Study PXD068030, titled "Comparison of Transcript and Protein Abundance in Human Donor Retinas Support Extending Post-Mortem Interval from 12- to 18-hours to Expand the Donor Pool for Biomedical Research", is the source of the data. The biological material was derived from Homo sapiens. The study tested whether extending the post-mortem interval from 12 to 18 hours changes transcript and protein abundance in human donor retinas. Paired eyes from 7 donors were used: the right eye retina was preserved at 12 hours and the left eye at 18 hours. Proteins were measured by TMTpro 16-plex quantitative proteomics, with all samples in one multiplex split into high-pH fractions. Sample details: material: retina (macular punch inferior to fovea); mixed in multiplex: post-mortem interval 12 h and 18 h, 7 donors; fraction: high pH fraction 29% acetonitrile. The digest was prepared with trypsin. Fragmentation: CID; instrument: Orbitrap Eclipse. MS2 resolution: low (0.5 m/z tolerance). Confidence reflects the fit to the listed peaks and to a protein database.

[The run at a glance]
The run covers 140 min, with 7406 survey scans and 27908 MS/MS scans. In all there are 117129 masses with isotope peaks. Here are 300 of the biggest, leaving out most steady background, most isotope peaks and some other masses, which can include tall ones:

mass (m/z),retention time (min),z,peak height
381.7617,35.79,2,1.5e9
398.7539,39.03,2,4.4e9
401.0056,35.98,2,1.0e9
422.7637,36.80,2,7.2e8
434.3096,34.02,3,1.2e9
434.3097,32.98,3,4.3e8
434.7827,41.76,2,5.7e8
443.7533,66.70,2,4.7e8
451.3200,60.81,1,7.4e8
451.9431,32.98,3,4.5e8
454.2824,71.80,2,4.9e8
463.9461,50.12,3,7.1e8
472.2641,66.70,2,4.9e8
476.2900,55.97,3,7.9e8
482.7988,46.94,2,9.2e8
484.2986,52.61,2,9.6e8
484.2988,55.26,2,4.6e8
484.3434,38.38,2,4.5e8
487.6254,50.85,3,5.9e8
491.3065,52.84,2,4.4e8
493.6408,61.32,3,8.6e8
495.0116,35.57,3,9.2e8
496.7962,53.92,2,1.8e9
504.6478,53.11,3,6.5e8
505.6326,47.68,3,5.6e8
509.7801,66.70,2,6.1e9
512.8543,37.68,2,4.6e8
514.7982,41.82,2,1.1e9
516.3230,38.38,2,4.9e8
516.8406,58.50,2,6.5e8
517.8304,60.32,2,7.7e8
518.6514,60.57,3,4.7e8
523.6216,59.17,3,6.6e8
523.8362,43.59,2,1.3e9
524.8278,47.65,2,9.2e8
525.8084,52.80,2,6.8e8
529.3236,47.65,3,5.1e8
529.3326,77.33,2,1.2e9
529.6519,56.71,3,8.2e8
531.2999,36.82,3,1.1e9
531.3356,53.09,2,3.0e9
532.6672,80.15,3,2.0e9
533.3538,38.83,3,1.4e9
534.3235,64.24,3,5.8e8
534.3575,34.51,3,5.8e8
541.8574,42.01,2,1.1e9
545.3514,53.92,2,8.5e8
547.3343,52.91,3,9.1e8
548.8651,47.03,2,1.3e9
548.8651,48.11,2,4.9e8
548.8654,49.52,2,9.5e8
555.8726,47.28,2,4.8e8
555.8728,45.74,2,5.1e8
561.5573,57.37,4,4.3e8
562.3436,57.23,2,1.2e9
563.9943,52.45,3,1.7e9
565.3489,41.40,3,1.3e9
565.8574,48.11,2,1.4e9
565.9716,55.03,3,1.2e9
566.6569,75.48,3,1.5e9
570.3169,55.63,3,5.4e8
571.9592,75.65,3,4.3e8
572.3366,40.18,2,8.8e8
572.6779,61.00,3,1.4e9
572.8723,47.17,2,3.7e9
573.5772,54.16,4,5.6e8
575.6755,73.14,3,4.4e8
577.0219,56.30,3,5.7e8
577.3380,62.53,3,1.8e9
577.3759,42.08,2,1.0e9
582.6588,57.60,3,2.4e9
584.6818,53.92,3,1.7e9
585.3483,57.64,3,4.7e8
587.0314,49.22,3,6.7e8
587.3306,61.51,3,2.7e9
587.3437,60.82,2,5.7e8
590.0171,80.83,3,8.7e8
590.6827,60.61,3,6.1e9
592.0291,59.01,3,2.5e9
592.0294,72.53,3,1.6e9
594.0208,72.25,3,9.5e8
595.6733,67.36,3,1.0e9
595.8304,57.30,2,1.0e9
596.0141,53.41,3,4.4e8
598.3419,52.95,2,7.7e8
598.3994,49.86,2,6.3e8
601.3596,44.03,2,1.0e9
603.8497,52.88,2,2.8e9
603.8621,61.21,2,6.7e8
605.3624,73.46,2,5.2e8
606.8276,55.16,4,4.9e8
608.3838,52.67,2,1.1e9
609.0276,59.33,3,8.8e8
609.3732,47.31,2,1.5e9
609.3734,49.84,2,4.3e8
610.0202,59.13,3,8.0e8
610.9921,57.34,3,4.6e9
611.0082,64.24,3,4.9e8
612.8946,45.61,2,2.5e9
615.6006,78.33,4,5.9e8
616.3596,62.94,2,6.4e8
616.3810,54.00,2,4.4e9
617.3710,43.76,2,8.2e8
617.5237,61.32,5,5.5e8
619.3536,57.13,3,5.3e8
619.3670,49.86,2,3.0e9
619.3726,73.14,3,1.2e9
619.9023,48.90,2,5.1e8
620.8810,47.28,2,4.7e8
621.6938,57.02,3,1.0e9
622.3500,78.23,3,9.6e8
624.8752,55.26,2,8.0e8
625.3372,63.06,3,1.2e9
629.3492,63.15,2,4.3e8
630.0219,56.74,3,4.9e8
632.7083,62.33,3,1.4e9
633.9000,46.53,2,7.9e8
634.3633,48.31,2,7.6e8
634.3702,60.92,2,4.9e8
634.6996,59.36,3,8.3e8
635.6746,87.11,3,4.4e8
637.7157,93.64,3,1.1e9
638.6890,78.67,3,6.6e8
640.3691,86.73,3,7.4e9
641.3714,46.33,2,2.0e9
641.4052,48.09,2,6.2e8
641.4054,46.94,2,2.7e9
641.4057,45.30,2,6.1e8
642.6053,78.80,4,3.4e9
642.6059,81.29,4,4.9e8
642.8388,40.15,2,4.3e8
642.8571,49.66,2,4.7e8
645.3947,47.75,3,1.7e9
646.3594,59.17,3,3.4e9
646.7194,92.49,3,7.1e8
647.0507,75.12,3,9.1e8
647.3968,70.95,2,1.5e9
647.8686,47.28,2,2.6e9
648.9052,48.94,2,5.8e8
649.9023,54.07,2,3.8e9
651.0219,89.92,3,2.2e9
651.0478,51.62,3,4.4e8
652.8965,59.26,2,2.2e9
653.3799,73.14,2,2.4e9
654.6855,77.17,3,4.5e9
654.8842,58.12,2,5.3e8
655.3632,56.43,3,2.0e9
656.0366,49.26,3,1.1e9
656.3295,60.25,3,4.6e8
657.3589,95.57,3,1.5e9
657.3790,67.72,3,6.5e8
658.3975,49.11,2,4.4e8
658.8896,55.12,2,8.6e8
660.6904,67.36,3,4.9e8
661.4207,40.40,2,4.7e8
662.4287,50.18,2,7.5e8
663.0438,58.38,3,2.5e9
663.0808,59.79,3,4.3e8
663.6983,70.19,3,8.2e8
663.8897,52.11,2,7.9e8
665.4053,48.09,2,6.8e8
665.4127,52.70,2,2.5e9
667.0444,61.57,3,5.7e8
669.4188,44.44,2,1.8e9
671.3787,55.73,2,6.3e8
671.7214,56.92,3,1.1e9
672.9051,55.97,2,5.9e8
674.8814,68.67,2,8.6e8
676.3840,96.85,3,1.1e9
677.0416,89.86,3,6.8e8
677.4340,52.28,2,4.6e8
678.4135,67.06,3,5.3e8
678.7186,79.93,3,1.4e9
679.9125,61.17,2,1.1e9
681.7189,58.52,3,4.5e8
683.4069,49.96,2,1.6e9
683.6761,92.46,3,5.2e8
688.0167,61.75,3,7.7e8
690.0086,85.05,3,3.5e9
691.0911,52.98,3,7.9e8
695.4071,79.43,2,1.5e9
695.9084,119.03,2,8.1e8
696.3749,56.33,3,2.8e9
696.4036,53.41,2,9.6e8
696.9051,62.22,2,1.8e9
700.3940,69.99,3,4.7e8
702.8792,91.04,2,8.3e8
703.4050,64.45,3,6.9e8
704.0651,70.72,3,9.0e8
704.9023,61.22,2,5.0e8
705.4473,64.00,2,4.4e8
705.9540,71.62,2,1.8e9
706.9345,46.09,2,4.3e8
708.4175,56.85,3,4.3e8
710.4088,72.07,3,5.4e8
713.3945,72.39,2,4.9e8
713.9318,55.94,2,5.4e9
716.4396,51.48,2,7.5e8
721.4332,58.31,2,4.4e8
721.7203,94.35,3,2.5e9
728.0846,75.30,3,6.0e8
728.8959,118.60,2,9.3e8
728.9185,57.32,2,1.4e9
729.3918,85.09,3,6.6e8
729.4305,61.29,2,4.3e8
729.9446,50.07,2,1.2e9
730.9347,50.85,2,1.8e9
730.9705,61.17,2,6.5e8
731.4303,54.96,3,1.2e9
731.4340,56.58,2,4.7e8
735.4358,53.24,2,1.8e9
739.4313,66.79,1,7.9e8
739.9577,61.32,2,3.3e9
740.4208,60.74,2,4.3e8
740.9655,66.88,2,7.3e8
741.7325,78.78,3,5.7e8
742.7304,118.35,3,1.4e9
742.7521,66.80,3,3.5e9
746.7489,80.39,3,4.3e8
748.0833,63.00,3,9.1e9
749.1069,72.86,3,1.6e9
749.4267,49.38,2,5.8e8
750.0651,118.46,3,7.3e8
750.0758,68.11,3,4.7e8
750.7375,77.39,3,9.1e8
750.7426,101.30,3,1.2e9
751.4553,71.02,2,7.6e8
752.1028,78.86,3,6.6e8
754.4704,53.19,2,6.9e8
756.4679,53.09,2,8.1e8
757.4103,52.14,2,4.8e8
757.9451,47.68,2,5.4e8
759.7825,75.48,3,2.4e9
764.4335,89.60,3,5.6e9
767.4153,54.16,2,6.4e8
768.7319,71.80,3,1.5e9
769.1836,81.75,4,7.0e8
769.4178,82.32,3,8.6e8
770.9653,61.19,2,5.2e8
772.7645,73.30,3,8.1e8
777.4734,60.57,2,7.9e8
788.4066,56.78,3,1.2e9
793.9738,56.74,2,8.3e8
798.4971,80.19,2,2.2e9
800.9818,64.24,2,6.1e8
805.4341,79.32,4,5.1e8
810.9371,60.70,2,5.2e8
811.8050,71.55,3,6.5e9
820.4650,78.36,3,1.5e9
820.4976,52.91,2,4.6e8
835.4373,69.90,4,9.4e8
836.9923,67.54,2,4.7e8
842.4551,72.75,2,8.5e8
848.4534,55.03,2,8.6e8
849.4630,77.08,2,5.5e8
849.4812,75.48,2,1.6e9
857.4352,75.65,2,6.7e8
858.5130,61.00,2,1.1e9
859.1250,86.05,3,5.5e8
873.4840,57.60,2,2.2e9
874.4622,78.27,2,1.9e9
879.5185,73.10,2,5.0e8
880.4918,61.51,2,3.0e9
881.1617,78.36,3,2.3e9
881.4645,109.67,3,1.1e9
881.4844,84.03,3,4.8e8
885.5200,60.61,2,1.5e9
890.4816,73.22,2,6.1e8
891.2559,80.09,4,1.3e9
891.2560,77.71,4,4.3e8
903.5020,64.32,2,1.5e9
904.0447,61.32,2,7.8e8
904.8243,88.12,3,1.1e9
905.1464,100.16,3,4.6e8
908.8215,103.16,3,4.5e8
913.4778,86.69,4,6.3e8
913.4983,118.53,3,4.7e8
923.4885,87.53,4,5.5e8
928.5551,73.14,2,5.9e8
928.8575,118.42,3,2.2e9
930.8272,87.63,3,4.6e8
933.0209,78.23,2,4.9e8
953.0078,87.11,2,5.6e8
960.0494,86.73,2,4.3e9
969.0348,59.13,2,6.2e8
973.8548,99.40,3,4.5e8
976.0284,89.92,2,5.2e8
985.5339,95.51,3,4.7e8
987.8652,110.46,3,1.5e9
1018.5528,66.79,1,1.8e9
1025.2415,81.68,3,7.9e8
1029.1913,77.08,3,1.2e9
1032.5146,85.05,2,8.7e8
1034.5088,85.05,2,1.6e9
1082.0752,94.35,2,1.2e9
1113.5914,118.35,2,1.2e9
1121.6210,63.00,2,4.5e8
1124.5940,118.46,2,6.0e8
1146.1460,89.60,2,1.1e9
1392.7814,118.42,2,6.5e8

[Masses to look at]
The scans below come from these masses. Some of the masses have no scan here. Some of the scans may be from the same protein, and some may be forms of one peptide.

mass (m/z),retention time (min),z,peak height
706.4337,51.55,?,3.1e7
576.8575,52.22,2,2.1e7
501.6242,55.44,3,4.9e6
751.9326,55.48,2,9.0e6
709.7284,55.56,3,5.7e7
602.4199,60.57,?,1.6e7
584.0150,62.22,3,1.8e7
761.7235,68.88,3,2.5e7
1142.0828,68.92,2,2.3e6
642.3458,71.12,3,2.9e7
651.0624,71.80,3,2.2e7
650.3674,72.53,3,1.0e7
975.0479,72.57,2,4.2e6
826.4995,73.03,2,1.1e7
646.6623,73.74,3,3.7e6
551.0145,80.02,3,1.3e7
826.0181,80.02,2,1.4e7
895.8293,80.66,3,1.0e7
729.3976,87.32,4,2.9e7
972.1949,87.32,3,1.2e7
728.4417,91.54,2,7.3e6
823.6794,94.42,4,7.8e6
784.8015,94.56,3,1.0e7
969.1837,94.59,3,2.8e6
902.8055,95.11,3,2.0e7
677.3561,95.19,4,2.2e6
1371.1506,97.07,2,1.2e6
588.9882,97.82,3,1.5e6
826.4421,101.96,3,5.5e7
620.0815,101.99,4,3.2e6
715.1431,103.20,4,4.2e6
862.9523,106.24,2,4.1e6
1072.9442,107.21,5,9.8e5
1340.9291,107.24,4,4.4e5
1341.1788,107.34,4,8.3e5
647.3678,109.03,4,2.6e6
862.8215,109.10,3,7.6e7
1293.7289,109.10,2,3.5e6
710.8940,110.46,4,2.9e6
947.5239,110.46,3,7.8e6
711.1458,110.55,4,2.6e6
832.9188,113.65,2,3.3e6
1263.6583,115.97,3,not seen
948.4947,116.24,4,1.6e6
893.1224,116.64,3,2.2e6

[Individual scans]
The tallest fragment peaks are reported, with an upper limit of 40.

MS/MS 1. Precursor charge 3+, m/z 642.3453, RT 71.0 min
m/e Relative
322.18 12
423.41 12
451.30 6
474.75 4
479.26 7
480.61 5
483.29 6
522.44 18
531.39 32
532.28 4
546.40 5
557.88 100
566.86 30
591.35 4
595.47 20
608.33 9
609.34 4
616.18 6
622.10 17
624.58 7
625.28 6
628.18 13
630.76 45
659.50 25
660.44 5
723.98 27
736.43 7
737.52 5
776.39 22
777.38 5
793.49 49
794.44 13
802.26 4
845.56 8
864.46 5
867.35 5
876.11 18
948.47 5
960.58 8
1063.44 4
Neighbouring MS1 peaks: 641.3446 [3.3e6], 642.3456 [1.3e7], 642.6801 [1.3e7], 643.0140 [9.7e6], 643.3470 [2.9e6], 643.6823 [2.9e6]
Peptide: [TMTpro]-LQIWDTAGQER[Deamidated]FR
Assignment confidence: likely
Lower-ranked matches: [TMTpro]-LQLWDTAGQER[Deamidated]FR (long shot)
Leucine and isoleucine cannot be told apart here.
Protein: Ras-related protein Rab-1B (RAB1B, Q9H0U4) (or a close relative)
Annotation for the first candidate:
y2: 322.18
y3: 479.26
y8²⁺: 483.29
b6-H2O²⁺: 522.44
b6²⁺: 531.39
b2: 546.40
b7-H2O²⁺: 557.88
b7²⁺: 566.86
y4-NH3: 591.35
b8²⁺: 595.47
y4: 608.33
y4 13C: 609.34
b3: 659.50
b3 13C: 660.44
b10²⁺: 723.98
y5: 736.43
y6-NH3: 776.39
y6-NH3 13C: 777.38
y6: 793.49
y6 13C: 794.44
b4: 845.56
y7: 864.46
b12²⁺: 876.11
y8-NH3: 948.47
b5: 960.58

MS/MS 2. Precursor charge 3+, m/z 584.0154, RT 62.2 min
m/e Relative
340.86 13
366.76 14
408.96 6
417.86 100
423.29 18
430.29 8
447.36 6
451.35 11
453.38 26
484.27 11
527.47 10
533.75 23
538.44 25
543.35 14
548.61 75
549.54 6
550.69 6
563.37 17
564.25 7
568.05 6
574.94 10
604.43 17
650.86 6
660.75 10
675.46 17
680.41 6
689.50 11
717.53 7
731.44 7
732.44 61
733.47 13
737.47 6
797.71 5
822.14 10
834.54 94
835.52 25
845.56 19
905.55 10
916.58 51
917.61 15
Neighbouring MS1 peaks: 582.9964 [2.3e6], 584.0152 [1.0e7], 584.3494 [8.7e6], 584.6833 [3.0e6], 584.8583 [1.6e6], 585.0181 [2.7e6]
Peptide: [TMTpro]-AALDGLAPGHLLAAR
Assignment confidence: near certain
Lower-ranked matches: none in contention
Protein: Visual system homeobox 2 (VSX2, P58304)
Annotation:
b5²⁺: 366.76
y8²⁺: 417.86
b6²⁺: 423.29
y4: 430.29
b2: 447.36
y9²⁺: 453.38
y11²⁺: 538.44
y5: 543.35
b10²⁺: 604.43
b4: 675.46
y6: 680.41
b12²⁺: 717.53
b5: 732.44
b5 13C: 733.47
y7: 737.47
y8: 834.54
y8 13C: 835.52
b6: 845.56
y9: 905.55
b7: 916.58
b7 13C: 917.61

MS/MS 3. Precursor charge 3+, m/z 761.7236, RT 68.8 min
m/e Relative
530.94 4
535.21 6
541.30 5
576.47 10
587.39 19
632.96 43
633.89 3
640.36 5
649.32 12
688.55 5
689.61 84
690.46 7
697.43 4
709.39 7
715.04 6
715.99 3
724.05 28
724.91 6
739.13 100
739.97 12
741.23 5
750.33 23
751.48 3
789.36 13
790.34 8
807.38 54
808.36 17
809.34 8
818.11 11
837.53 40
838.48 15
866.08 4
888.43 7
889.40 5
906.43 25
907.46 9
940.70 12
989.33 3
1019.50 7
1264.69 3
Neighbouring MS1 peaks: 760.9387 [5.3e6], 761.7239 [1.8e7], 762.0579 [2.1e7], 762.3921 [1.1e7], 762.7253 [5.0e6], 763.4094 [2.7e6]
Peptide: [TMTpro]-YLQQPGC[Carbamidomethyl]LLVGTNMDNR
Assignment confidence: near certain
Lower-ranked matches: none in contention
Protein: Glycerol-3-phosphate phosphatase (PGP, A6NDG6)
Annotation:
y4: 535.21
b7²⁺: 576.47
b8²⁺: 632.96
y5: 649.32
b9²⁺: 689.61
b3: 709.39
y13-H2O²⁺: 715.04
y13²⁺: 724.05
b10²⁺: 739.13
y6: 750.33
y6 13C: 751.48
y7-H2O: 789.36
y7: 807.38
y7 13C: 808.36
b12²⁺: 818.11
b4: 837.53
b4 13C: 838.48
b13-H2O²⁺: 866.08
y8-H2O: 888.43
y8: 906.43
y8 13C: 907.46
b14²⁺: 940.70
y9: 1019.50
b8: 1264.69

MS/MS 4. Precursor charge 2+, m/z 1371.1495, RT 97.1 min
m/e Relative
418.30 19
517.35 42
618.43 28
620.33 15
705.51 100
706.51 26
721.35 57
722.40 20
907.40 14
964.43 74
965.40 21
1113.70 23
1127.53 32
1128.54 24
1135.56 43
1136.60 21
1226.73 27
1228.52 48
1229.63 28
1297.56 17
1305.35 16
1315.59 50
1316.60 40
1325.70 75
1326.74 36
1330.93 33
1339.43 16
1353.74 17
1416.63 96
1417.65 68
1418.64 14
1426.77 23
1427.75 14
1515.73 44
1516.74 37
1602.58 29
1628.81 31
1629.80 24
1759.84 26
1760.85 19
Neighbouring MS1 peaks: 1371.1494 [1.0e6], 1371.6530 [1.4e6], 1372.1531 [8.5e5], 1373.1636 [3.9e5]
Peptide: [TMTpro]-LVTSPC[Trioxidation]C[Carbamidomethyl]IVTSTYGWTANMER
Assignment confidence: very likely
Lower-ranked matches: none in contention
Protein: Heat shock protein HSP 90-alpha (HSP90AA1, P07900)
Annotation:
b1: 418.30
b2: 517.35
b3: 618.43
y5: 620.33
b4: 705.51
b4 13C: 706.51
y6: 721.35
y6 13C: 722.40
y7: 907.40
y8: 964.43
y8 13C: 965.40
y9: 1127.53
y9 13C: 1128.54
b8: 1226.73
y10: 1228.52
y10 13C: 1229.63
y11-H2O: 1297.56
y11: 1315.59
y11 13C: 1316.60
b9: 1325.70
b9 13C: 1326.74
y12: 1416.63
y12 13C: 1417.65
b10: 1426.77
b10 13C: 1427.75
y13: 1515.73
y13 13C: 1516.74
y14: 1628.81
y14 13C: 1629.80
b13-H2O: 1759.84
b13-H2O 13C: 1760.85

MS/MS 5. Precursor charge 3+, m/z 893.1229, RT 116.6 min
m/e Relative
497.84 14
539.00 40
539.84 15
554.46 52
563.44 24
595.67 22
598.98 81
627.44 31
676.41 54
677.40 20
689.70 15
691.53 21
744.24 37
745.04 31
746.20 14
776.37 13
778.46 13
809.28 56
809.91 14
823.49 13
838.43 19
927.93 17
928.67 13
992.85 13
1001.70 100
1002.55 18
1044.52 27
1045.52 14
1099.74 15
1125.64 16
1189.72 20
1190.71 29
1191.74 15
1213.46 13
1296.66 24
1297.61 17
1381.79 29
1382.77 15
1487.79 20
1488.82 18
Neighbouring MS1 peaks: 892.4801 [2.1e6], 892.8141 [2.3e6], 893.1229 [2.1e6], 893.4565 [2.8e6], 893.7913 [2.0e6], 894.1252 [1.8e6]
Peptide: [TMTpro]-SGSLEFSIAGQPNDFFPVQVSF
Assignment confidence: toss-up
Lower-ranked matches: none in contention
Protein: Coatomer subunit delta (ARCN1, P48444), if the peptide is right
Annotation:
b8²⁺: 563.44
b9²⁺: 598.98
b10²⁺: 627.44
y6: 676.41
y6 13C: 677.40
b11²⁺: 691.53
b5: 778.46
y7: 823.49
b15²⁺: 927.93
b16²⁺: 1001.70
b18²⁺: 1099.74
b8: 1125.64
b20²⁺: 1213.46
y11: 1296.66
y11 13C: 1297.61
b11: 1381.79
b11 13C: 1382.77

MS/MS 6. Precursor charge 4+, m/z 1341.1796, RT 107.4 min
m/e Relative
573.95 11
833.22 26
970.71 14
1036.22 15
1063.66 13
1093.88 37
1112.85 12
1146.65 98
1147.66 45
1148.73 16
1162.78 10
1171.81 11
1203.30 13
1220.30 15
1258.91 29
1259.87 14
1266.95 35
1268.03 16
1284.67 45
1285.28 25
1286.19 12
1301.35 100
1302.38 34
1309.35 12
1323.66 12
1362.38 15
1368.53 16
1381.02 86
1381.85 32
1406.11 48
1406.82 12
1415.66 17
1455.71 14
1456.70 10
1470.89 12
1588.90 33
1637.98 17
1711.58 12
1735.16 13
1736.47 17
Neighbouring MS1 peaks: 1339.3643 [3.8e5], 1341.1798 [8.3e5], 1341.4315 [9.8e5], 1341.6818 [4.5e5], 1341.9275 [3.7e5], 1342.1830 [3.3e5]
Peptide: [TMTpro]-IEDK[TMTpro]NEVLDQFMDSMQLDPETVDNLDAYSHIPPQLMEK[TMTpro] with an M+1 precursor
Assignment confidence: likely
Lower-ranked matches: none in contention
Protein: Tyrosine-protein phosphatase non-receptor type 23 (PTPN23, Q9H3S7), if the peptide is right
Annotation:
y7²⁺: 573.95
b9²⁺: 833.22
b11²⁺: 970.71
b12²⁺: 1036.22
b13²⁺: 1093.88
y7: 1146.65
y7 13C: 1147.66
b16²⁺: 1266.95
y20²⁺: 1301.35
y31³⁺: 1309.35
b17²⁺: 1323.66
b18²⁺: 1381.02
b31³⁺ or y22-H2O²⁺: 1406.11
y22²⁺: 1415.66
y27²⁺: 1711.58

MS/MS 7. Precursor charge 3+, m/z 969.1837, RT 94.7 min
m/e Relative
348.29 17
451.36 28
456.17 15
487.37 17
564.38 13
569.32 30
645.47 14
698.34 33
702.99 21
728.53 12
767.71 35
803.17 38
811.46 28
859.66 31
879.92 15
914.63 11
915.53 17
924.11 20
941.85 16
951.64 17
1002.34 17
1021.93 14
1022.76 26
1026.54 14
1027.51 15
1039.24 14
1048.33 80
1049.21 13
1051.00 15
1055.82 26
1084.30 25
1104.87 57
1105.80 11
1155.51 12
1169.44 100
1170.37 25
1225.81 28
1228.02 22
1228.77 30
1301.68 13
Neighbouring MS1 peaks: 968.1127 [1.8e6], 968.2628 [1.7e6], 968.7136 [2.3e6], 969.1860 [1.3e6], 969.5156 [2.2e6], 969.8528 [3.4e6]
Peptide: [TMTpro]-C[Trioxidation]LELFTELAEDK[TMTpro]ENYK[TMTpro]
Assignment confidence: very likely
Lower-ranked matches: none in contention
Protein: Heat shock protein HSP 90-alpha (HSP90AA1, P07900)
Annotation:
y1: 451.36
b1: 456.17
b2: 569.32
y5²⁺: 645.47
b3: 698.34
y6²⁺: 702.99
y3: 728.53
y7²⁺: 767.71
y8²⁺: 803.17
b4: 811.46
y9²⁺: 859.66
y10²⁺: 924.11
y12-H2O²⁺: 1039.24
y12²⁺: 1048.33
y13²⁺: 1104.87
y14²⁺: 1169.44
y15²⁺: 1225.81
b15²⁺: 1228.02
b8: 1301.68

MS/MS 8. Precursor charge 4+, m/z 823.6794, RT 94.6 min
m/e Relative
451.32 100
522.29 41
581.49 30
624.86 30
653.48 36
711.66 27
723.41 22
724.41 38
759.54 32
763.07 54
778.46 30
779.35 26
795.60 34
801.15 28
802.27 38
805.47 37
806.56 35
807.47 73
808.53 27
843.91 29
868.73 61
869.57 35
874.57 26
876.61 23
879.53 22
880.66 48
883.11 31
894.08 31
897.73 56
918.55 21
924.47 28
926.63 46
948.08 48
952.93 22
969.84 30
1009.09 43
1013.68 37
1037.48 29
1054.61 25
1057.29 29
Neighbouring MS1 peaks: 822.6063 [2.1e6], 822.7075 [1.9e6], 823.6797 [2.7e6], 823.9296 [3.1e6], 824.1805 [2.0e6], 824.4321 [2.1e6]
Peptide: [TMTpro]-QDSTAPSSTSSSDPILDFNISLAMAK[TMTpro]
Assignment confidence: very likely
Lower-ranked matches: none in contention
Protein: Na(+)/H(+) exchange regulatory cofactor NHE-RF1 (NHERF1, O14745)
Annotation:
y1: 451.32
y2: 522.29
y3: 653.48
y4: 724.41
b13²⁺: 778.46
b5: 807.47
b5 13C: 808.53
b15-H2O²⁺: 874.57
y6: 924.47
y14²⁺: 926.63
y15²⁺: 969.84
y16²⁺: 1013.68
y7: 1037.48
y17²⁺: 1057.29

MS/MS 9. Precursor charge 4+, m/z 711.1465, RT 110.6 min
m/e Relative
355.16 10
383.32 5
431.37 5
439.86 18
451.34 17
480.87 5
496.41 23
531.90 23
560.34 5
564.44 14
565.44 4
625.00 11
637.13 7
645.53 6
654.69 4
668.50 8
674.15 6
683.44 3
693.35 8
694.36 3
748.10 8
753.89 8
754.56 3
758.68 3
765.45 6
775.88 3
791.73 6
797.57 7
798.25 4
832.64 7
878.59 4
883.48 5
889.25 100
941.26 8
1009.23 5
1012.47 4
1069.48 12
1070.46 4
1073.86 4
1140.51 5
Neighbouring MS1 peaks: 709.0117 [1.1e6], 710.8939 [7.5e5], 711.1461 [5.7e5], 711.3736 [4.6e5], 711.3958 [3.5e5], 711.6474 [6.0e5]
Peptide: [TMTpro]-ELENAVGSWTDDLTQLSLLK[TMTpro] with an M+1 precursor
Assignment confidence: toss-up
Lower-ranked matches: none in contention
Protein: Nesprin-1 (SYNE1, Q8NF91), if the peptide is right
Annotation:
y1: 451.34
y2: 564.44
y2 13C: 565.44
b11²⁺: 753.89
y11²⁺: 775.88
y14²⁺: 941.26

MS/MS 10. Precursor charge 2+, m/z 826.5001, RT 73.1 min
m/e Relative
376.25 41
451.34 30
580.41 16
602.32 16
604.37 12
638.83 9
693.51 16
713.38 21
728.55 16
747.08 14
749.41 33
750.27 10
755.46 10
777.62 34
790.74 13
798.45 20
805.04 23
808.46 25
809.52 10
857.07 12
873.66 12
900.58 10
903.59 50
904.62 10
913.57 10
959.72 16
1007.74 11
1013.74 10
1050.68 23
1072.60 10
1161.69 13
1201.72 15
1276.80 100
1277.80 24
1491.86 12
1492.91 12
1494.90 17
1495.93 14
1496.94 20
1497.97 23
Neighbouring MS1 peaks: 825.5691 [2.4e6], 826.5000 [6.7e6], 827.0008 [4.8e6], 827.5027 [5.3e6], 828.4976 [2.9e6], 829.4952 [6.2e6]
Peptide: [TMTpro]-APEFPILEK[TMTpro]
Assignment confidence: near certain
Lower-ranked matches: none in contention
Protein: BBSome complex member BBS4 (BBS4, Q96RK4)
Annotation:
b1: 376.25
y1: 451.34
y2: 580.41
b3: 602.32
y8²⁺: 638.83
y3: 693.51
b4: 749.41
b4 13C: 750.27
y5: 903.59
y5 13C: 904.62
b6: 959.72
y6: 1050.68
b7: 1072.60
y7-H2O: 1161.69
b8: 1201.72
y8: 1276.80
y8 13C: 1277.80

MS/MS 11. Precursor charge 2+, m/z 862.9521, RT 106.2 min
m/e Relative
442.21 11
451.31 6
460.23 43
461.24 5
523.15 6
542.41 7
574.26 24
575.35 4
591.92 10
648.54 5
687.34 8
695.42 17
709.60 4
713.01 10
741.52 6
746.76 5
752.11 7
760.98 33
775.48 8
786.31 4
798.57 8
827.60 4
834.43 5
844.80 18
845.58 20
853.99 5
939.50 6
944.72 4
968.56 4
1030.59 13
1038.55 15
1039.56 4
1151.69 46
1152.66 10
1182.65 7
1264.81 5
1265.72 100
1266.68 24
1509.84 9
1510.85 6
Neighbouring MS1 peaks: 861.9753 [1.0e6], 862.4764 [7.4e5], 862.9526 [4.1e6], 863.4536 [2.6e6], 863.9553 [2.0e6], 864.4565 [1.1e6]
Peptide: [TMTpro]-GFGEPFVLNPGTW
Assignment confidence: very likely
Lower-ranked matches: none in contention
Protein: Laminin subunit alpha-5 (LAMA5, O15230)
Annotation:
y4-H2O: 442.21
y4: 460.23
y4 13C: 461.24
y5: 574.26
y5 13C: 575.35
y6: 687.34
b4: 695.42
y7: 786.31
p-H2O²⁺: 853.99
b6: 939.50
y9: 1030.59
b7: 1038.55
b7 13C: 1039.56
b8: 1151.69
b8 13C: 1152.66
b9: 1265.72
b9 13C: 1266.68

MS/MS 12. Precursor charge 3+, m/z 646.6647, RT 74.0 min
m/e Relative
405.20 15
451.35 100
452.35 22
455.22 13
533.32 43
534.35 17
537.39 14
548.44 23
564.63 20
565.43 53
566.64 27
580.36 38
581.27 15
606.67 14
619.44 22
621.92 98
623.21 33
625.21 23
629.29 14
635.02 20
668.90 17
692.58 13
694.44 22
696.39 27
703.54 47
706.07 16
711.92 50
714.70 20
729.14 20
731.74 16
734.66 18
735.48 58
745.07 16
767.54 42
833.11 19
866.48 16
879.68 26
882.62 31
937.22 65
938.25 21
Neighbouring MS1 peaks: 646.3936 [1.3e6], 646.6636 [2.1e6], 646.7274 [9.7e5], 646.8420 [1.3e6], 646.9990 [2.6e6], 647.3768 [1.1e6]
Peptide: [TMTpro]-SSVMAEYGLYGAMVR
Assignment confidence: very likely
Lower-ranked matches: none in contention
Protein: Visual system homeobox 2 (VSX2, P58304) (or a close relative)
Annotation:
y3 or y7²⁺: 405.20
a2: 451.35
y5: 533.32
y5 13C: 534.35
b8²⁺: 565.43
b9²⁺: 621.92
b10-H2O²⁺: 694.44
y6: 696.39
b10²⁺: 703.54
b11²⁺: 731.74
b12²⁺: 767.54
b13²⁺: 833.11
y8: 866.48
b14²⁺: 882.62

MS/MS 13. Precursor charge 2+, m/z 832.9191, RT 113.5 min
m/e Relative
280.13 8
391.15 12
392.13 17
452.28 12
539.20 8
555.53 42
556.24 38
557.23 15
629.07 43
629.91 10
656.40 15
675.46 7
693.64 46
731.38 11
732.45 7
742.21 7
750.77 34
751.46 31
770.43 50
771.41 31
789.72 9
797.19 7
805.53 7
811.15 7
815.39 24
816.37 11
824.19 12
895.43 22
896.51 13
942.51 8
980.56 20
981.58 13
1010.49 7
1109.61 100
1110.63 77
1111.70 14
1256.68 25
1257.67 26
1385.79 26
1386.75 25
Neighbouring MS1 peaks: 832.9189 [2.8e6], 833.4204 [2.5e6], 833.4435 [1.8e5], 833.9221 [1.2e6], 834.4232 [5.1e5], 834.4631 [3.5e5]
Peptide: [TMTpro]-FGFNPLEFENF
Assignment confidence: near certain
Lower-ranked matches: none in contention
Protein: Laminin subunit alpha-5 (LAMA5, O15230)
Annotation:
y2: 280.13
y3-H2O: 391.15
y3-NH3: 392.13
b1: 452.28
y4-NH3: 539.20
y4: 556.24
y4 13C: 557.23
b3: 656.40
b4: 770.43
b4 13C: 771.41
p-H2O²⁺: 824.19
y7: 895.43
y7 13C: 896.51
b6: 980.56
b6 13C: 981.58
b7: 1109.61
b7 13C: 1110.63
b8: 1256.68
b9: 1385.79
b9 13C: 1386.75

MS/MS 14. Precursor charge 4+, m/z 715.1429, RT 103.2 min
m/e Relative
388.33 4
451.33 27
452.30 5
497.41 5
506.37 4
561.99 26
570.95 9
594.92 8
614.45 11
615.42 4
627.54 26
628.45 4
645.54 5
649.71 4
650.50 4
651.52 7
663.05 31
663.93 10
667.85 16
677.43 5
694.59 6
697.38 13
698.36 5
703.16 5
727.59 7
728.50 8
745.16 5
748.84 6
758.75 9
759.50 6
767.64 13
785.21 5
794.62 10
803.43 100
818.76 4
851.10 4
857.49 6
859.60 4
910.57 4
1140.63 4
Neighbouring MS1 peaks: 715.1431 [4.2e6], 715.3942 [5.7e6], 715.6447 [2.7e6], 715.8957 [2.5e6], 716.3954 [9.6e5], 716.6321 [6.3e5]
Compared with scan 7, the neutral mass is about 47.99 Da lighter. Recurring here: that scan's y1, y3, y5²⁺, y6²⁺, y7²⁺, y8²⁺ and y9²⁺.
Peptide: [TMTpro]-CLELFTELAEDK[TMTpro]ENYK[TMTpro]
Assignment confidence: near certain
Lower-ranked matches: none in contention
Protein: Heat shock protein HSP 90-alpha (HSP90AA1, P07900)
Annotation:
y1: 451.33
y1 13C: 452.30
b7²⁺: 570.95
y2: 614.45
y2 13C: 615.42
b8²⁺: 627.54
y5²⁺: 645.54
b9²⁺: 663.05
y6²⁺: 703.16
b10²⁺: 727.59
y3: 728.50
y7²⁺: 767.64
b11²⁺: 785.21
y8²⁺: 803.43
y4: 857.49
y9²⁺: 859.60
b5: 910.57
b7: 1140.63

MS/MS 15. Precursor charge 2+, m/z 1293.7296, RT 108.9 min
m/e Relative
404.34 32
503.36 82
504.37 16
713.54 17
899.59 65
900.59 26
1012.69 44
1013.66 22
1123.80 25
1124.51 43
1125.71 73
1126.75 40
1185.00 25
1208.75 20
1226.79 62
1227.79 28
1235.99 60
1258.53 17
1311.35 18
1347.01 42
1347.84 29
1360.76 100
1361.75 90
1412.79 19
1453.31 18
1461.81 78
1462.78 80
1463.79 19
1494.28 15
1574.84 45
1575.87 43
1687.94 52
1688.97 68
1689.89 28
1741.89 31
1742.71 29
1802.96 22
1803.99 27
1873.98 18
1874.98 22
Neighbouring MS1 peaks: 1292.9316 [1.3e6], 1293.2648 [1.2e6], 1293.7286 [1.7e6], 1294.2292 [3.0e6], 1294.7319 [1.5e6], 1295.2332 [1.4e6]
Peptide: [TMTpro]-VVPLADIITPNQFEAELLSGR
Assignment confidence: very likely
Lower-ranked matches: none in contention
Protein: Pyridoxal kinase (PDXK, O00764)
Annotation:
b1: 404.34
b2: 503.36
b2 13C: 504.37
b4: 713.54
b6: 899.59
b6 13C: 900.59
b7: 1012.69
b7 13C: 1013.66
b8: 1125.71
b8 13C: 1126.75
b9-H2O: 1208.75
b9: 1226.79
b9 13C: 1227.79
y12: 1360.76
y12 13C: 1361.75
y13: 1461.81
y13 13C: 1462.78
y14: 1574.84
y14 13C: 1575.87
y15: 1687.94
y16: 1802.96
y16 13C: 1803.99
y17: 1873.98
y17 13C: 1874.98

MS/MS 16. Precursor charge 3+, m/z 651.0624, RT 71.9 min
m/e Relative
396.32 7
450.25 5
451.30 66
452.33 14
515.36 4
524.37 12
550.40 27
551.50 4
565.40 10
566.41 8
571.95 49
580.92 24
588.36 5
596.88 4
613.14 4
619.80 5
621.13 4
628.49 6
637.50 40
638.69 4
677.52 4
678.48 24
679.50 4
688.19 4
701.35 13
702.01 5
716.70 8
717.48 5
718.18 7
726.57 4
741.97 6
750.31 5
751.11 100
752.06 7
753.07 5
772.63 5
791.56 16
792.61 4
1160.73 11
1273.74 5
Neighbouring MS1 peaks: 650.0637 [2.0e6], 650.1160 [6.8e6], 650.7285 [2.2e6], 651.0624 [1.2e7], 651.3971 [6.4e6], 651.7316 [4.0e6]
Peptide: [TMTpro]-M[Oxidation]FEK[TMTpro]LINK[TMTpro]
Assignment confidence: long shot
Lower-ranked matches: [TMTpro]-IEQNGLALIQNK[TMTpro] with an M+2 precursor (long shot)
Different peptides fit this precursor.
Annotation for the first candidate:
y4²⁺: 396.32
y1: 451.30
y2: 565.40
b4-H2O²⁺: 571.95
b4²⁺: 580.92
b5-H2O²⁺: 628.49
b5²⁺: 637.50
y3: 678.48
y3 13C: 679.50
b7²⁺: 751.11
y4: 791.56
y4 13C: 792.61
b4: 1160.73
b5: 1273.74

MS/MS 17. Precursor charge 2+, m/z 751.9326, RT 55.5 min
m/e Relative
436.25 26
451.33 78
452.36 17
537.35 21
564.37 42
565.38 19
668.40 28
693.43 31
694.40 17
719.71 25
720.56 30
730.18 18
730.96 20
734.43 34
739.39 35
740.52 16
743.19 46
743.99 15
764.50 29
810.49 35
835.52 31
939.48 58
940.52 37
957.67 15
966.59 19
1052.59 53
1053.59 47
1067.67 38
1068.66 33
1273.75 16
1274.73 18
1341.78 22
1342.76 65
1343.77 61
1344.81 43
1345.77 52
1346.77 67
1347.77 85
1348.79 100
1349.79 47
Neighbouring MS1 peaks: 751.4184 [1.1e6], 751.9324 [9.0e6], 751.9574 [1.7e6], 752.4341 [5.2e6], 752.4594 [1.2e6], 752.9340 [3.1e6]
Peptide: [TMTpro]-MTMAAEIK[TMTpro]
Assignment confidence: near certain
Lower-ranked matches: none in contention
Protein: Ras-related protein Rab-1B (RAB1B, Q9H0U4) (or a close relative)
Annotation:
b1: 436.25
y1: 451.33
y1 13C: 452.36
b2: 537.35
y2: 564.37
y2 13C: 565.38
b3: 668.40
y3: 693.43
y3 13C: 694.40
b4: 739.39
b4 13C: 740.52
p-H2O²⁺: 743.19
y4: 764.50
b5: 810.49
y5: 835.52
b6: 939.48
b6 13C: 940.52
y6: 966.59
b7: 1052.59
y7: 1067.67

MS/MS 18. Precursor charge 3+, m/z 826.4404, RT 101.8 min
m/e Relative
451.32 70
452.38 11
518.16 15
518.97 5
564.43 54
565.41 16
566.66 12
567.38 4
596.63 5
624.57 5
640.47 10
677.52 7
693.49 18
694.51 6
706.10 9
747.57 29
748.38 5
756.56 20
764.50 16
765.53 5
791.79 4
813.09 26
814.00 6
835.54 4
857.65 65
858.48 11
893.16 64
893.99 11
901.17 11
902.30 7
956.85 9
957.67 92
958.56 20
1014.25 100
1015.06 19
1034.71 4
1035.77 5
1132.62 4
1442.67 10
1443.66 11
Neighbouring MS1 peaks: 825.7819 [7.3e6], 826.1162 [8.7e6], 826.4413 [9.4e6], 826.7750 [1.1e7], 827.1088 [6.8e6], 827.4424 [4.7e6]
Against scan 17, this peptide measures about 974.45 Da heavier. The peaks in common include scan 17's y1, y2, y3, y4 and y5.
Peptide: [TMTpro]-NATNVEQAFMTMAAEIK[TMTpro]
Assignment confidence: very likely
Lower-ranked matches: none in contention
Protein: Ras-related protein Rab-1B (RAB1B, Q9H0U4) (or a close relative)
Annotation:
y1: 451.32
y1 13C: 452.38
y2: 564.43
y2 13C: 565.41
b9²⁺: 640.47
a4: 677.52
y3: 693.49
y3 13C: 694.51
b10²⁺: 706.10
b11-H2O²⁺ or y4-NH3: 747.57
b11²⁺: 756.56
y4: 764.50
y4 13C: 765.53
b12-H2O²⁺: 813.09
y5: 835.54
b13²⁺: 857.65
b14²⁺: 893.16
b15²⁺: 957.67
b16²⁺: 1014.25
b8: 1132.62

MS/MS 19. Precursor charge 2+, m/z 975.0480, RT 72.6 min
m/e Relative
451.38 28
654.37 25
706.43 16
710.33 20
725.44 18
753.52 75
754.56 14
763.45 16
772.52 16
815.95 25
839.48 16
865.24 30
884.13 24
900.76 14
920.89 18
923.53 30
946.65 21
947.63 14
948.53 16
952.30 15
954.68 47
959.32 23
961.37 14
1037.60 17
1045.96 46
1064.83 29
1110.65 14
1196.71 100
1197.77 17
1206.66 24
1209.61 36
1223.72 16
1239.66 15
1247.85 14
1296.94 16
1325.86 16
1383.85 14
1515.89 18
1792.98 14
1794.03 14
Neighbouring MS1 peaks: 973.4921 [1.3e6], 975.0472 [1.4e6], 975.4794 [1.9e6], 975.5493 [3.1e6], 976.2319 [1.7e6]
Peptide: [TMTpro]-EYGVPFLETSAK[TMTpro]
Assignment confidence: near certain
Lower-ranked matches: none in contention
Protein: a variant or close relative of Ras-related protein Rab-1B (RAB1B, Q9H0U4)
Annotation:
y1: 451.38
b3: 654.37
y4: 710.33
a4: 725.44
b4: 753.52
b4 13C: 754.56
y5: 839.48
b7: 1110.65
y8: 1196.71
y8 13C: 1197.77
b8: 1239.66
y11: 1515.89

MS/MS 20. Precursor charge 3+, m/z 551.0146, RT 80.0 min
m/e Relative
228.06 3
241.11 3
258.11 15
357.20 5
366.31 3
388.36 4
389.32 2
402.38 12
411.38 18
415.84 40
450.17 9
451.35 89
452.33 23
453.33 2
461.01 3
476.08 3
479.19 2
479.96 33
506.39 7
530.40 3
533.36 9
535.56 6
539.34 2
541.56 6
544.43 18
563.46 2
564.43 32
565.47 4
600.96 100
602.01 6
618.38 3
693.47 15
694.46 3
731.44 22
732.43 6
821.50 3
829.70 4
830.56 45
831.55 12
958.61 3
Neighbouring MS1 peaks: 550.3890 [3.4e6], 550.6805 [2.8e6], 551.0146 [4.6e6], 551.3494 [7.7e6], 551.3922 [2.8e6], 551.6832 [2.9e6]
Peptide: [TMTpro]-VVDIVQELK[TMTpro]
Assignment confidence: near certain
Lower-ranked matches: none in contention
Protein: Pyridoxal kinase (PDXK, O00764)
Annotation:
b4²⁺: 366.31
y4-H2O²⁺: 402.38
y4²⁺: 411.38
b5²⁺: 415.84
y1: 451.35
y1 13C: 452.33
y5²⁺: 461.01
b6²⁺: 479.96
b7²⁺: 544.43
y2: 564.43
y2 13C: 565.47
b8²⁺: 600.96
b3: 618.38
y3: 693.47
y3 13C: 694.46
b4: 731.44
b4 13C: 732.43
y4: 821.50
b5: 830.56
b5 13C: 831.55
b6: 958.61

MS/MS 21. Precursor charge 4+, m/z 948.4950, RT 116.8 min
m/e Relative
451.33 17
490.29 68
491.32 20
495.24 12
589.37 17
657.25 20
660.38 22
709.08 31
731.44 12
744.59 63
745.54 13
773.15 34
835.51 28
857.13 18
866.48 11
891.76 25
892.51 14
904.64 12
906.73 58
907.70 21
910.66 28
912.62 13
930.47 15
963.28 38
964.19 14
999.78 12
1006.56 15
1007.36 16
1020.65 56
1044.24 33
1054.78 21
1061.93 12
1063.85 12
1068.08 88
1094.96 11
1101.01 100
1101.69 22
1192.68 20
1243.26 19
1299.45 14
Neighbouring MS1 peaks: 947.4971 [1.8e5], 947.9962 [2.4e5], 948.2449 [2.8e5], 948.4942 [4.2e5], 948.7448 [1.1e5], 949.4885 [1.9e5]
Peptide: [TMTpro]-VHWVYQLGEAGPAVLSIDEDIGEQFAAVSLDR with an M+2 precursor
Assignment confidence: very likely
Lower-ranked matches: none in contention
Protein: Laminin subunit alpha-5 (LAMA5, O15230)
Annotation:
y4: 490.29
y4 13C: 491.32
b5²⁺: 495.24
y5: 589.37
y6: 660.38
b9²⁺: 709.08
y7: 731.44
b10²⁺: 744.59
b11²⁺: 773.15
b13²⁺: 857.13
b14²⁺: 906.73
b15²⁺: 963.28
y9: 1006.56
y11: 1192.68
b21²⁺: 1299.45

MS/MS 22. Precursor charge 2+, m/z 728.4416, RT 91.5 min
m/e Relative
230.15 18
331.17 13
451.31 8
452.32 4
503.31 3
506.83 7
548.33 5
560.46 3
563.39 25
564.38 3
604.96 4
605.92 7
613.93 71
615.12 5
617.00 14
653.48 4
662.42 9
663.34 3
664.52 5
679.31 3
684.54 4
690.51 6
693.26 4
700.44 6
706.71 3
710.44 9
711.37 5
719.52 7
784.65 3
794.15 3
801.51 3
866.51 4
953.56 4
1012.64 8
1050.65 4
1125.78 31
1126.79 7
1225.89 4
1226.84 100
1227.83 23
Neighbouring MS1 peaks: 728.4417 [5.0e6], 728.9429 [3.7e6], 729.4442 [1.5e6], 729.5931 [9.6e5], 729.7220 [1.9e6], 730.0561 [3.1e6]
Relative to scan 15, the neutral mass is about 1130.58 Da lighter. Shared peaks include scan 15's b2, b7, b8 and b9. Shifted by that mass: that scan's y12 to 230.15 (y2 here), y13 to 331.17 (y3 here).
Peptide: [TMTpro]-VVPLADIITPN
Assignment confidence: near certain
Lower-ranked matches: none in contention
Protein: Pyridoxal kinase (PDXK, O00764)
Annotation:
y2: 230.15
y3: 331.17
b2: 503.31
p-H2O²⁺: 719.52
b5: 784.65
y9: 953.56
b7: 1012.64
b8: 1125.78
b8 13C: 1126.79
b9: 1226.84
b9 13C: 1227.83

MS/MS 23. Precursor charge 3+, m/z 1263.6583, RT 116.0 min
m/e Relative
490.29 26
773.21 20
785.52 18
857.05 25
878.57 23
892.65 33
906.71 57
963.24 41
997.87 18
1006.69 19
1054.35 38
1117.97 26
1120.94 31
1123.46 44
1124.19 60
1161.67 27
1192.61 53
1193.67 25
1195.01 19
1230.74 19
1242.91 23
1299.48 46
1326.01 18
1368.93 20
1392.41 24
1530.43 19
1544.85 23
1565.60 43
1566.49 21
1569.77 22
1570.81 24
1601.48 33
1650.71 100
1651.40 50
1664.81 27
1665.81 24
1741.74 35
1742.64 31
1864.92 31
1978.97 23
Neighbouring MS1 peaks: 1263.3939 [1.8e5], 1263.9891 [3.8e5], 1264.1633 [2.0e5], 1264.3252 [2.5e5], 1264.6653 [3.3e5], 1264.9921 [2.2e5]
Peptide: [TMTpro]-VHWVYQLGEAGPAVLSIDEDIGEQFAAVSLDR
Assignment confidence: very likely
Lower-ranked matches: none in contention
Protein: Laminin subunit alpha-5 (LAMA5, O15230)
Annotation:
y4: 490.29
b11²⁺: 773.21
b13²⁺: 857.05
y8: 878.57
b14²⁺: 906.71
b15²⁺: 963.24
b16-H2O²⁺: 997.87
b16²⁺ or y9: 1006.69
b17-H2O²⁺: 1054.35
b18²⁺: 1120.94
y21²⁺: 1123.46
y11: 1192.61
y11 13C: 1193.67
b7: 1230.74
b20²⁺: 1242.91
b21²⁺: 1299.48
b23²⁺: 1392.41
b11: 1544.85
b26²⁺: 1565.60
b28²⁺: 1650.71
y15: 1664.81
y15 13C: 1665.81
y17: 1864.92

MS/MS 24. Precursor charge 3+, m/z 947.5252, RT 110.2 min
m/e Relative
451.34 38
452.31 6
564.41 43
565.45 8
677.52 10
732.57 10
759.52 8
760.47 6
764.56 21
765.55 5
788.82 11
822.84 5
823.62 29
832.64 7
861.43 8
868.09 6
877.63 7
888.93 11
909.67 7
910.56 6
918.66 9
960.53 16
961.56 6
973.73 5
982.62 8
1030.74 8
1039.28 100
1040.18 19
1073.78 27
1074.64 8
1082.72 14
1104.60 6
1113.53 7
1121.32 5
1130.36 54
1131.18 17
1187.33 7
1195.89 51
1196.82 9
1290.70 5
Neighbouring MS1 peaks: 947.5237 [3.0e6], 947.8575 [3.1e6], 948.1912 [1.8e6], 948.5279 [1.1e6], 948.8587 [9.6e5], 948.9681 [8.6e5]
Peptide: [TMTpro]-ELENAVGSWTDDLTQLSLLK[TMTpro]
Assignment confidence: near certain
Lower-ranked matches: none in contention
Protein: Nesprin-1 (SYNE1, Q8NF91)
Annotation:
y1: 451.34
y1 13C: 452.31
y2: 564.41
y2 13C: 565.45
y3: 677.52
y4: 764.56
y4 13C: 765.55
b5: 861.43
b13²⁺: 868.09
y5: 877.63
b14-H2O²⁺: 909.67
b14²⁺: 918.66
b6: 960.53
b6 13C: 961.56
b15-H2O²⁺: 973.73
b15²⁺: 982.62
b16²⁺: 1039.28
b17-H2O²⁺: 1073.78
b17²⁺: 1082.72
b8: 1104.60
b18-H2O²⁺: 1130.36
b19²⁺: 1195.89
b9: 1290.70

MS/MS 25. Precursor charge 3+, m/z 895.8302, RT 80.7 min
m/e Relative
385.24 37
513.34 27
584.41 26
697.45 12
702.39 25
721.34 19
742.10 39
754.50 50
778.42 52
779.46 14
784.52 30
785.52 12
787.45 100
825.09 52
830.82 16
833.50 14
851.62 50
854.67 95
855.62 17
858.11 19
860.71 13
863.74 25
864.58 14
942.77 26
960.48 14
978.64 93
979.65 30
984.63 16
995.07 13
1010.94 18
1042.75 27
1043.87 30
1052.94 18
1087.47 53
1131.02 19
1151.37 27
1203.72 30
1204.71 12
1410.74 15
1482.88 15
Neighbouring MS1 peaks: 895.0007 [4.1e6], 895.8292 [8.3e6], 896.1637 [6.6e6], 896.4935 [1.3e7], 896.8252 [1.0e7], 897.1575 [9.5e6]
Peptide: [TMTpro]-SADSLLSPQPSSNLSLSLAQPLR
Assignment confidence: very likely
Lower-ranked matches: none in contention
Protein: Nesprin-1 (SYNE1, Q8NF91)
Annotation:
y3: 385.24
y4: 513.34
y5: 584.41
y6: 697.45
y14²⁺: 742.10
b5: 778.42
b5 13C: 779.46
y7: 784.52
y7 13C: 785.52
b14²⁺: 851.62
y16²⁺: 854.67
b16-H2O²⁺: 942.77
b7-H2O: 960.48
b7: 978.64
b7 13C: 979.65
y9: 984.63
b17²⁺: 995.07
y19²⁺: 1010.94
b18-H2O²⁺: 1042.75
b19²⁺: 1087.47
b20²⁺: 1151.37
b9: 1203.72
b9 13C: 1204.71
y14: 1482.88

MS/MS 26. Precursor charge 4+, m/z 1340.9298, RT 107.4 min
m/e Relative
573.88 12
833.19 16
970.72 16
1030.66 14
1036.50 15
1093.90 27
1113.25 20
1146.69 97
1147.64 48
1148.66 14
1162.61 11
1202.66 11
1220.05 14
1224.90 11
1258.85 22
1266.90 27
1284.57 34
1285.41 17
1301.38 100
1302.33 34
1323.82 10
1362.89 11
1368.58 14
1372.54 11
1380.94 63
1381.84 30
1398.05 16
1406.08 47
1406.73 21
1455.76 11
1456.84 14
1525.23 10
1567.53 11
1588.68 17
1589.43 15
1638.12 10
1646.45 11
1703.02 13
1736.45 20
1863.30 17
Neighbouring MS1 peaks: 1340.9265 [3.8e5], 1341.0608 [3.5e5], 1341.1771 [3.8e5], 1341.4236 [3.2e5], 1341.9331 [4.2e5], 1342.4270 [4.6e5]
Peptide: [TMTpro]-IEDK[TMTpro]NEVLDQFMDSMQLDPETVDNLDAYSHIPPQLMEK[TMTpro]
Assignment confidence: very likely
Lower-ranked matches: none in contention
Protein: Tyrosine-protein phosphatase non-receptor type 23 (PTPN23, Q9H3S7)
Annotation:
y7²⁺: 573.88
b9²⁺: 833.19
b11²⁺: 970.72
y15²⁺ or y24³⁺: 1030.66
b12²⁺: 1036.50
b13²⁺: 1093.90
y7: 1146.69
y7 13C: 1147.64
b15²⁺: 1202.66
b16²⁺: 1266.90
y20²⁺: 1301.38
b18²⁺: 1380.94
b31³⁺: 1406.08
y35³⁺: 1567.53
y25²⁺ or b36-H2O³⁺: 1588.68

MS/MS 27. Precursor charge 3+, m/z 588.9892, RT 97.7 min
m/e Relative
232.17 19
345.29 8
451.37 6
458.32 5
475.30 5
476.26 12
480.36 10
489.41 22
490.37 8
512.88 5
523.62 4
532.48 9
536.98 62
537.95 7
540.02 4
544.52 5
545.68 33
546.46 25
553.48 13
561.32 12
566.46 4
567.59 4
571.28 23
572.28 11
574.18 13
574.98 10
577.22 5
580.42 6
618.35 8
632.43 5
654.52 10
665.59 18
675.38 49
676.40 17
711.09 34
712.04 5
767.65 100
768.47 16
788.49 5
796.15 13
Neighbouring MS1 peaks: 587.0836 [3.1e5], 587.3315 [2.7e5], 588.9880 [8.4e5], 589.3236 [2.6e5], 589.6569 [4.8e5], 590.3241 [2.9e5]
Peptide: [TMTpro]-DVIEDTLGC[Carbamidomethyl]LLGR
Assignment confidence: very likely
Lower-ranked matches: none in contention
Protein: Nesprin-1 (SYNE1, Q8NF91)
Annotation:
y2: 232.17
y3: 345.29
y4: 458.32
b6-H2O²⁺: 480.36
b6²⁺: 489.41
b7-H2O²⁺: 536.98
b7²⁺: 545.68
y10²⁺: 567.59
b8²⁺: 574.18
y5: 618.35
b3: 632.43
b9²⁺: 654.52
y6: 675.38
y6 13C: 676.40
b10²⁺: 711.09
b11²⁺: 767.65
y7: 788.49
b12²⁺: 796.15

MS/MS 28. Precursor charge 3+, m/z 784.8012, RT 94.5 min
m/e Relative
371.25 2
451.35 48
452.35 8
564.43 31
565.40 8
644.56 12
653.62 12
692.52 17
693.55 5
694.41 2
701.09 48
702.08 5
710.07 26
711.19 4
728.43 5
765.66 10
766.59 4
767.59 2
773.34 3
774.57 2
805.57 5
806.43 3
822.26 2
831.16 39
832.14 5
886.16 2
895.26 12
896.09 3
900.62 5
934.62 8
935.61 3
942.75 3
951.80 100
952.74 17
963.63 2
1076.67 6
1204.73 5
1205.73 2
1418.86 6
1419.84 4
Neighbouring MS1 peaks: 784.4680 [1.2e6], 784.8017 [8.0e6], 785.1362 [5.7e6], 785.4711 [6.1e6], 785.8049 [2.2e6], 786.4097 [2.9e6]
Peptide: [TMTpro]-LELSTDIQTIELQIK[TMTpro]
Assignment confidence: near certain
Lower-ranked matches: none in contention
Protein: Nesprin-1 (SYNE1, Q8NF91)
Annotation:
y1: 451.35
y1 13C: 452.35
y2: 564.43
y2 13C: 565.40
b9-H2O²⁺: 644.56
b9²⁺: 653.62
y3: 692.52
y3 13C: 693.55
b10-H2O²⁺: 701.09
b10²⁺: 710.07
b11-H2O²⁺: 765.66
y4: 805.57
y4 13C: 806.43
b12²⁺: 831.16
b13-H2O²⁺: 886.16
b13²⁺: 895.26
y5: 934.62
b14-H2O²⁺: 942.75
b14²⁺: 951.80
b6: 963.63
b7: 1076.67
b8: 1204.73
b8 13C: 1205.73
b10: 1418.86
b10 13C: 1419.84

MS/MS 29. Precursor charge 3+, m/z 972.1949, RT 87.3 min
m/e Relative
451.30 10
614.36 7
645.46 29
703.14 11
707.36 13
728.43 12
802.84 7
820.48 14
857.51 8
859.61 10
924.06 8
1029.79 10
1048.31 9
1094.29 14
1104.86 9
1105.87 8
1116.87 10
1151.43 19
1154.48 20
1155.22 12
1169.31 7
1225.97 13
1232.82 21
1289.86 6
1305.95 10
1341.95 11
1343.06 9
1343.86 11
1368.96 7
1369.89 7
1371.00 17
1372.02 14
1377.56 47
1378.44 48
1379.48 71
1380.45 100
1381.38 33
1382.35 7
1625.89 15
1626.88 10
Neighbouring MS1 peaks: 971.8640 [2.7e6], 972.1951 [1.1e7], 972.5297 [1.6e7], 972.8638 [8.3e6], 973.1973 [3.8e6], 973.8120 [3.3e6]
Against scan 14, the neutral mass is about 57.02 Da heavier. Shared peaks include scan 14's y1, y2, y3, y4, y5²⁺, y6²⁺ and y9²⁺.
Peptide: [TMTpro]-C[Carbamidomethyl]LELFTELAEDK[TMTpro]ENYK[TMTpro]
Assignment confidence: near certain
Lower-ranked matches: none in contention
Protein: Heat shock protein HSP 90-alpha (HSP90AA1, P07900)
Annotation:
y1: 451.30
y2: 614.36
y5²⁺: 645.46
y6²⁺: 703.14
b3: 707.36
y3: 728.43
y8²⁺: 802.84
b4: 820.48
y4: 857.51
y9²⁺: 859.61
y10²⁺: 924.06
b12²⁺: 1029.79
y12²⁺: 1048.31
b13²⁺: 1094.29
y13²⁺: 1104.86
b14²⁺: 1151.43
y14²⁺: 1169.31
y15²⁺: 1225.97
b15²⁺: 1232.82
y5: 1289.86
b11: 1625.89
b11 13C: 1626.88

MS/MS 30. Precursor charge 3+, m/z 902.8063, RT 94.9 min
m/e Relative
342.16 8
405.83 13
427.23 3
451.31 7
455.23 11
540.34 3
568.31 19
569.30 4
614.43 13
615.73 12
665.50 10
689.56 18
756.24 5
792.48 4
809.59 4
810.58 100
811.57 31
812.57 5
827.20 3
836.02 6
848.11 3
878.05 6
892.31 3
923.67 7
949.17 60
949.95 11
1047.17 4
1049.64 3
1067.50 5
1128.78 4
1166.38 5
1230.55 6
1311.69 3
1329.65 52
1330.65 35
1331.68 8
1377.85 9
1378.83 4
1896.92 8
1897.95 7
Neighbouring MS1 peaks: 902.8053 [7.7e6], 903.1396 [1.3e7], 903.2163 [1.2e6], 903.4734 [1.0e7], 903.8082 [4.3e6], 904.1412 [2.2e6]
Peptide: [TMTpro]-WDGEGSMYVPEDLLPVYK[TMTpro]
Assignment confidence: very likely
Lower-ranked matches: none in contention
Protein: Pyridoxal kinase (PDXK, O00764)
Annotation:
y4²⁺: 405.83
y1: 451.31
y2: 614.43
b8²⁺: 615.73
b9²⁺: 665.50
y9²⁺: 689.56
b4: 792.48
y4: 810.58
y4 13C: 811.57
b12²⁺: 836.02
b13²⁺: 892.31
y5: 923.67
b14²⁺: 949.17
b16²⁺: 1047.17
b7-H2O: 1049.64
b7: 1067.50
b17²⁺: 1128.78
b8: 1230.55
b9-H2O: 1311.69
b9: 1329.65
b9 13C: 1330.65
y9: 1377.85
y9 13C: 1378.83
b14: 1896.92
b14 13C: 1897.95

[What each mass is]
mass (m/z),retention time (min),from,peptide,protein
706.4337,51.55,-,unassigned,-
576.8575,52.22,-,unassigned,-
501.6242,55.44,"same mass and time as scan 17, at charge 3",[TMTpro]-MTMAAEIK[TMTpro],RAB1B (or a close relative)
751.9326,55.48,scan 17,[TMTpro]-MTMAAEIK[TMTpro],RAB1B (or a close relative)
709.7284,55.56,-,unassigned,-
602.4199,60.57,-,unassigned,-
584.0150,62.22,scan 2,[TMTpro]-AALDGLAPGHLLAAR,VSX2
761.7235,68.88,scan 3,[TMTpro]-YLQQPGC[Carbamidomethyl]LLVGTNMDNR,PGP
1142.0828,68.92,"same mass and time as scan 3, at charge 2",[TMTpro]-YLQQPGC[Carbamidomethyl]LLVGTNMDNR,PGP
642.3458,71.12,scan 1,[TMTpro]-LQIWDTAGQER[Deamidated]FR (I or L uncertain),RAB1B (or a close relative)
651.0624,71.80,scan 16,[TMTpro]-M[Oxidation]FEK[TMTpro]LINK[TMTpro] (only a guess),-
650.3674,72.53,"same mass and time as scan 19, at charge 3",[TMTpro]-EYGVPFLETSAK[TMTpro],a variant or close relative of RAB1B
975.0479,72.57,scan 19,[TMTpro]-EYGVPFLETSAK[TMTpro],a variant or close relative of RAB1B
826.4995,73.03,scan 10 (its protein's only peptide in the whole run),[TMTpro]-APEFPILEK[TMTpro],BBS4 (rests on one peptide)
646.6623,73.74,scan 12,[TMTpro]-SSVMAEYGLYGAMVR,VSX2 (or a close relative)
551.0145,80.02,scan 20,[TMTpro]-VVDIVQELK[TMTpro],PDXK
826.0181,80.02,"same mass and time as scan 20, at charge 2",[TMTpro]-VVDIVQELK[TMTpro],PDXK
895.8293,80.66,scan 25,[TMTpro]-SADSLLSPQPSSNLSLSLAQPLR,SYNE1
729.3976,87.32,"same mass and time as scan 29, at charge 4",[TMTpro]-C[Carbamidomethyl]LELFTELAEDK[TMTpro]ENYK[TMTpro],HSP90AA1
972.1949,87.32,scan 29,[TMTpro]-C[Carbamidomethyl]LELFTELAEDK[TMTpro]ENYK[TMTpro],HSP90AA1
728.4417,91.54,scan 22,[TMTpro]-VVPLADIITPN,PDXK
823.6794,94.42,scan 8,[TMTpro]-QDSTAPSSTSSSDPILDFNISLAMAK[TMTpro],NHERF1
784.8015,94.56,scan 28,[TMTpro]-LELSTDIQTIELQIK[TMTpro],SYNE1
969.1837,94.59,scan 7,[TMTpro]-C[Trioxidation]LELFTELAEDK[TMTpro]ENYK[TMTpro],HSP90AA1
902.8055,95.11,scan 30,[TMTpro]-WDGEGSMYVPEDLLPVYK[TMTpro],PDXK
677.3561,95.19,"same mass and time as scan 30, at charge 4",[TMTpro]-WDGEGSMYVPEDLLPVYK[TMTpro],PDXK
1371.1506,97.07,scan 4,[TMTpro]-LVTSPC[Trioxidation]C[Carbamidomethyl]IVTSTYGWTANMER,HSP90AA1
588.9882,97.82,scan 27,[TMTpro]-DVIEDTLGC[Carbamidomethyl]LLGR,SYNE1
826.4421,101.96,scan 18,[TMTpro]-NATNVEQAFMTMAAEIK[TMTpro],RAB1B (or a close relative)
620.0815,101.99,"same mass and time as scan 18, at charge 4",[TMTpro]-NATNVEQAFMTMAAEIK[TMTpro],RAB1B (or a close relative)
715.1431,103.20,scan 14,[TMTpro]-CLELFTELAEDK[TMTpro]ENYK[TMTpro],HSP90AA1
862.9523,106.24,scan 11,[TMTpro]-GFGEPFVLNPGTW,LAMA5
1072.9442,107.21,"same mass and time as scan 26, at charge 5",[TMTpro]-IEDK[TMTpro]NEVLDQFMDSMQLDPETVDNLDAYSHIPPQLMEK[TMTpro],PTPN23
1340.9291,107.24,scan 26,[TMTpro]-IEDK[TMTpro]NEVLDQFMDSMQLDPETVDNLDAYSHIPPQLMEK[TMTpro],PTPN23
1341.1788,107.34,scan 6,[TMTpro]-IEDK[TMTpro]NEVLDQFMDSMQLDPETVDNLDAYSHIPPQLMEK[TMTpro] with an M+1 precursor (uncertain),"PTPN23, if the peptide is right"
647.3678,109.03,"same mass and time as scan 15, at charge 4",[TMTpro]-VVPLADIITPNQFEAELLSGR,PDXK
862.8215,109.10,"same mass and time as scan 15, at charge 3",[TMTpro]-VVPLADIITPNQFEAELLSGR,PDXK
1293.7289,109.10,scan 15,[TMTpro]-VVPLADIITPNQFEAELLSGR,PDXK
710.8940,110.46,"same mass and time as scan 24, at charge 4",[TMTpro]-ELENAVGSWTDDLTQLSLLK[TMTpro],SYNE1
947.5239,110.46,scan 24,[TMTpro]-ELENAVGSWTDDLTQLSLLK[TMTpro],SYNE1
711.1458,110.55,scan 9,[TMTpro]-ELENAVGSWTDDLTQLSLLK[TMTpro] with an M+1 precursor (uncertain),"SYNE1, if the peptide is right"
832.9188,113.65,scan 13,[TMTpro]-FGFNPLEFENF,LAMA5
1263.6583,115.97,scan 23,[TMTpro]-VHWVYQLGEAGPAVLSIDEDIGEQFAAVSLDR,LAMA5
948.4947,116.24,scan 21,[TMTpro]-VHWVYQLGEAGPAVLSIDEDIGEQFAAVSLDR with an M+2 precursor,LAMA5
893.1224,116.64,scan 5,[TMTpro]-SGSLEFSIAGQPNDFFPVQVSF (uncertain),"ARCN1, if the peptide is right"

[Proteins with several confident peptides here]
- Scans 1, 17, 18 and 19: 4 peptides of Ras-related protein Rab-1B (RAB1B, Q9H0U4) or of its close relatives.
- Scans 2 and 12: 2 peptides of Visual system homeobox 2 (VSX2, P58304). These scans cover residues 51-65 and 213-227 of its 361 residues. 1 of the peptides could also come from a close relative.
- Scans 4, 7, 14 and 29: 2 peptides of Heat shock protein HSP 90-alpha (HSP90AA1, P07900). These scans cover residues 420-435 and 592-612 of its 732 residues.
- Scans 11, 13, 21 and 23: 3 peptides of Laminin subunit alpha-5 (LAMA5, O15230). These scans cover residues 891-901, 984-996 and 2804-2835 of its 3695 residues.
- Scans 15, 20, 22 and 30: 4 peptides of Pyridoxal kinase (PDXK, O00764). These scans cover residues 94-102, 120-137 and 140-160 of its 312 residues.
- Scans 24, 25, 27 and 28: 4 peptides of Nesprin-1 (SYNE1, Q8NF91). These scans cover residues 6452-6464, 7716-7735, 8244-8266 and 8469-8483 of its 8797 residues. Scan 9 may belong here too.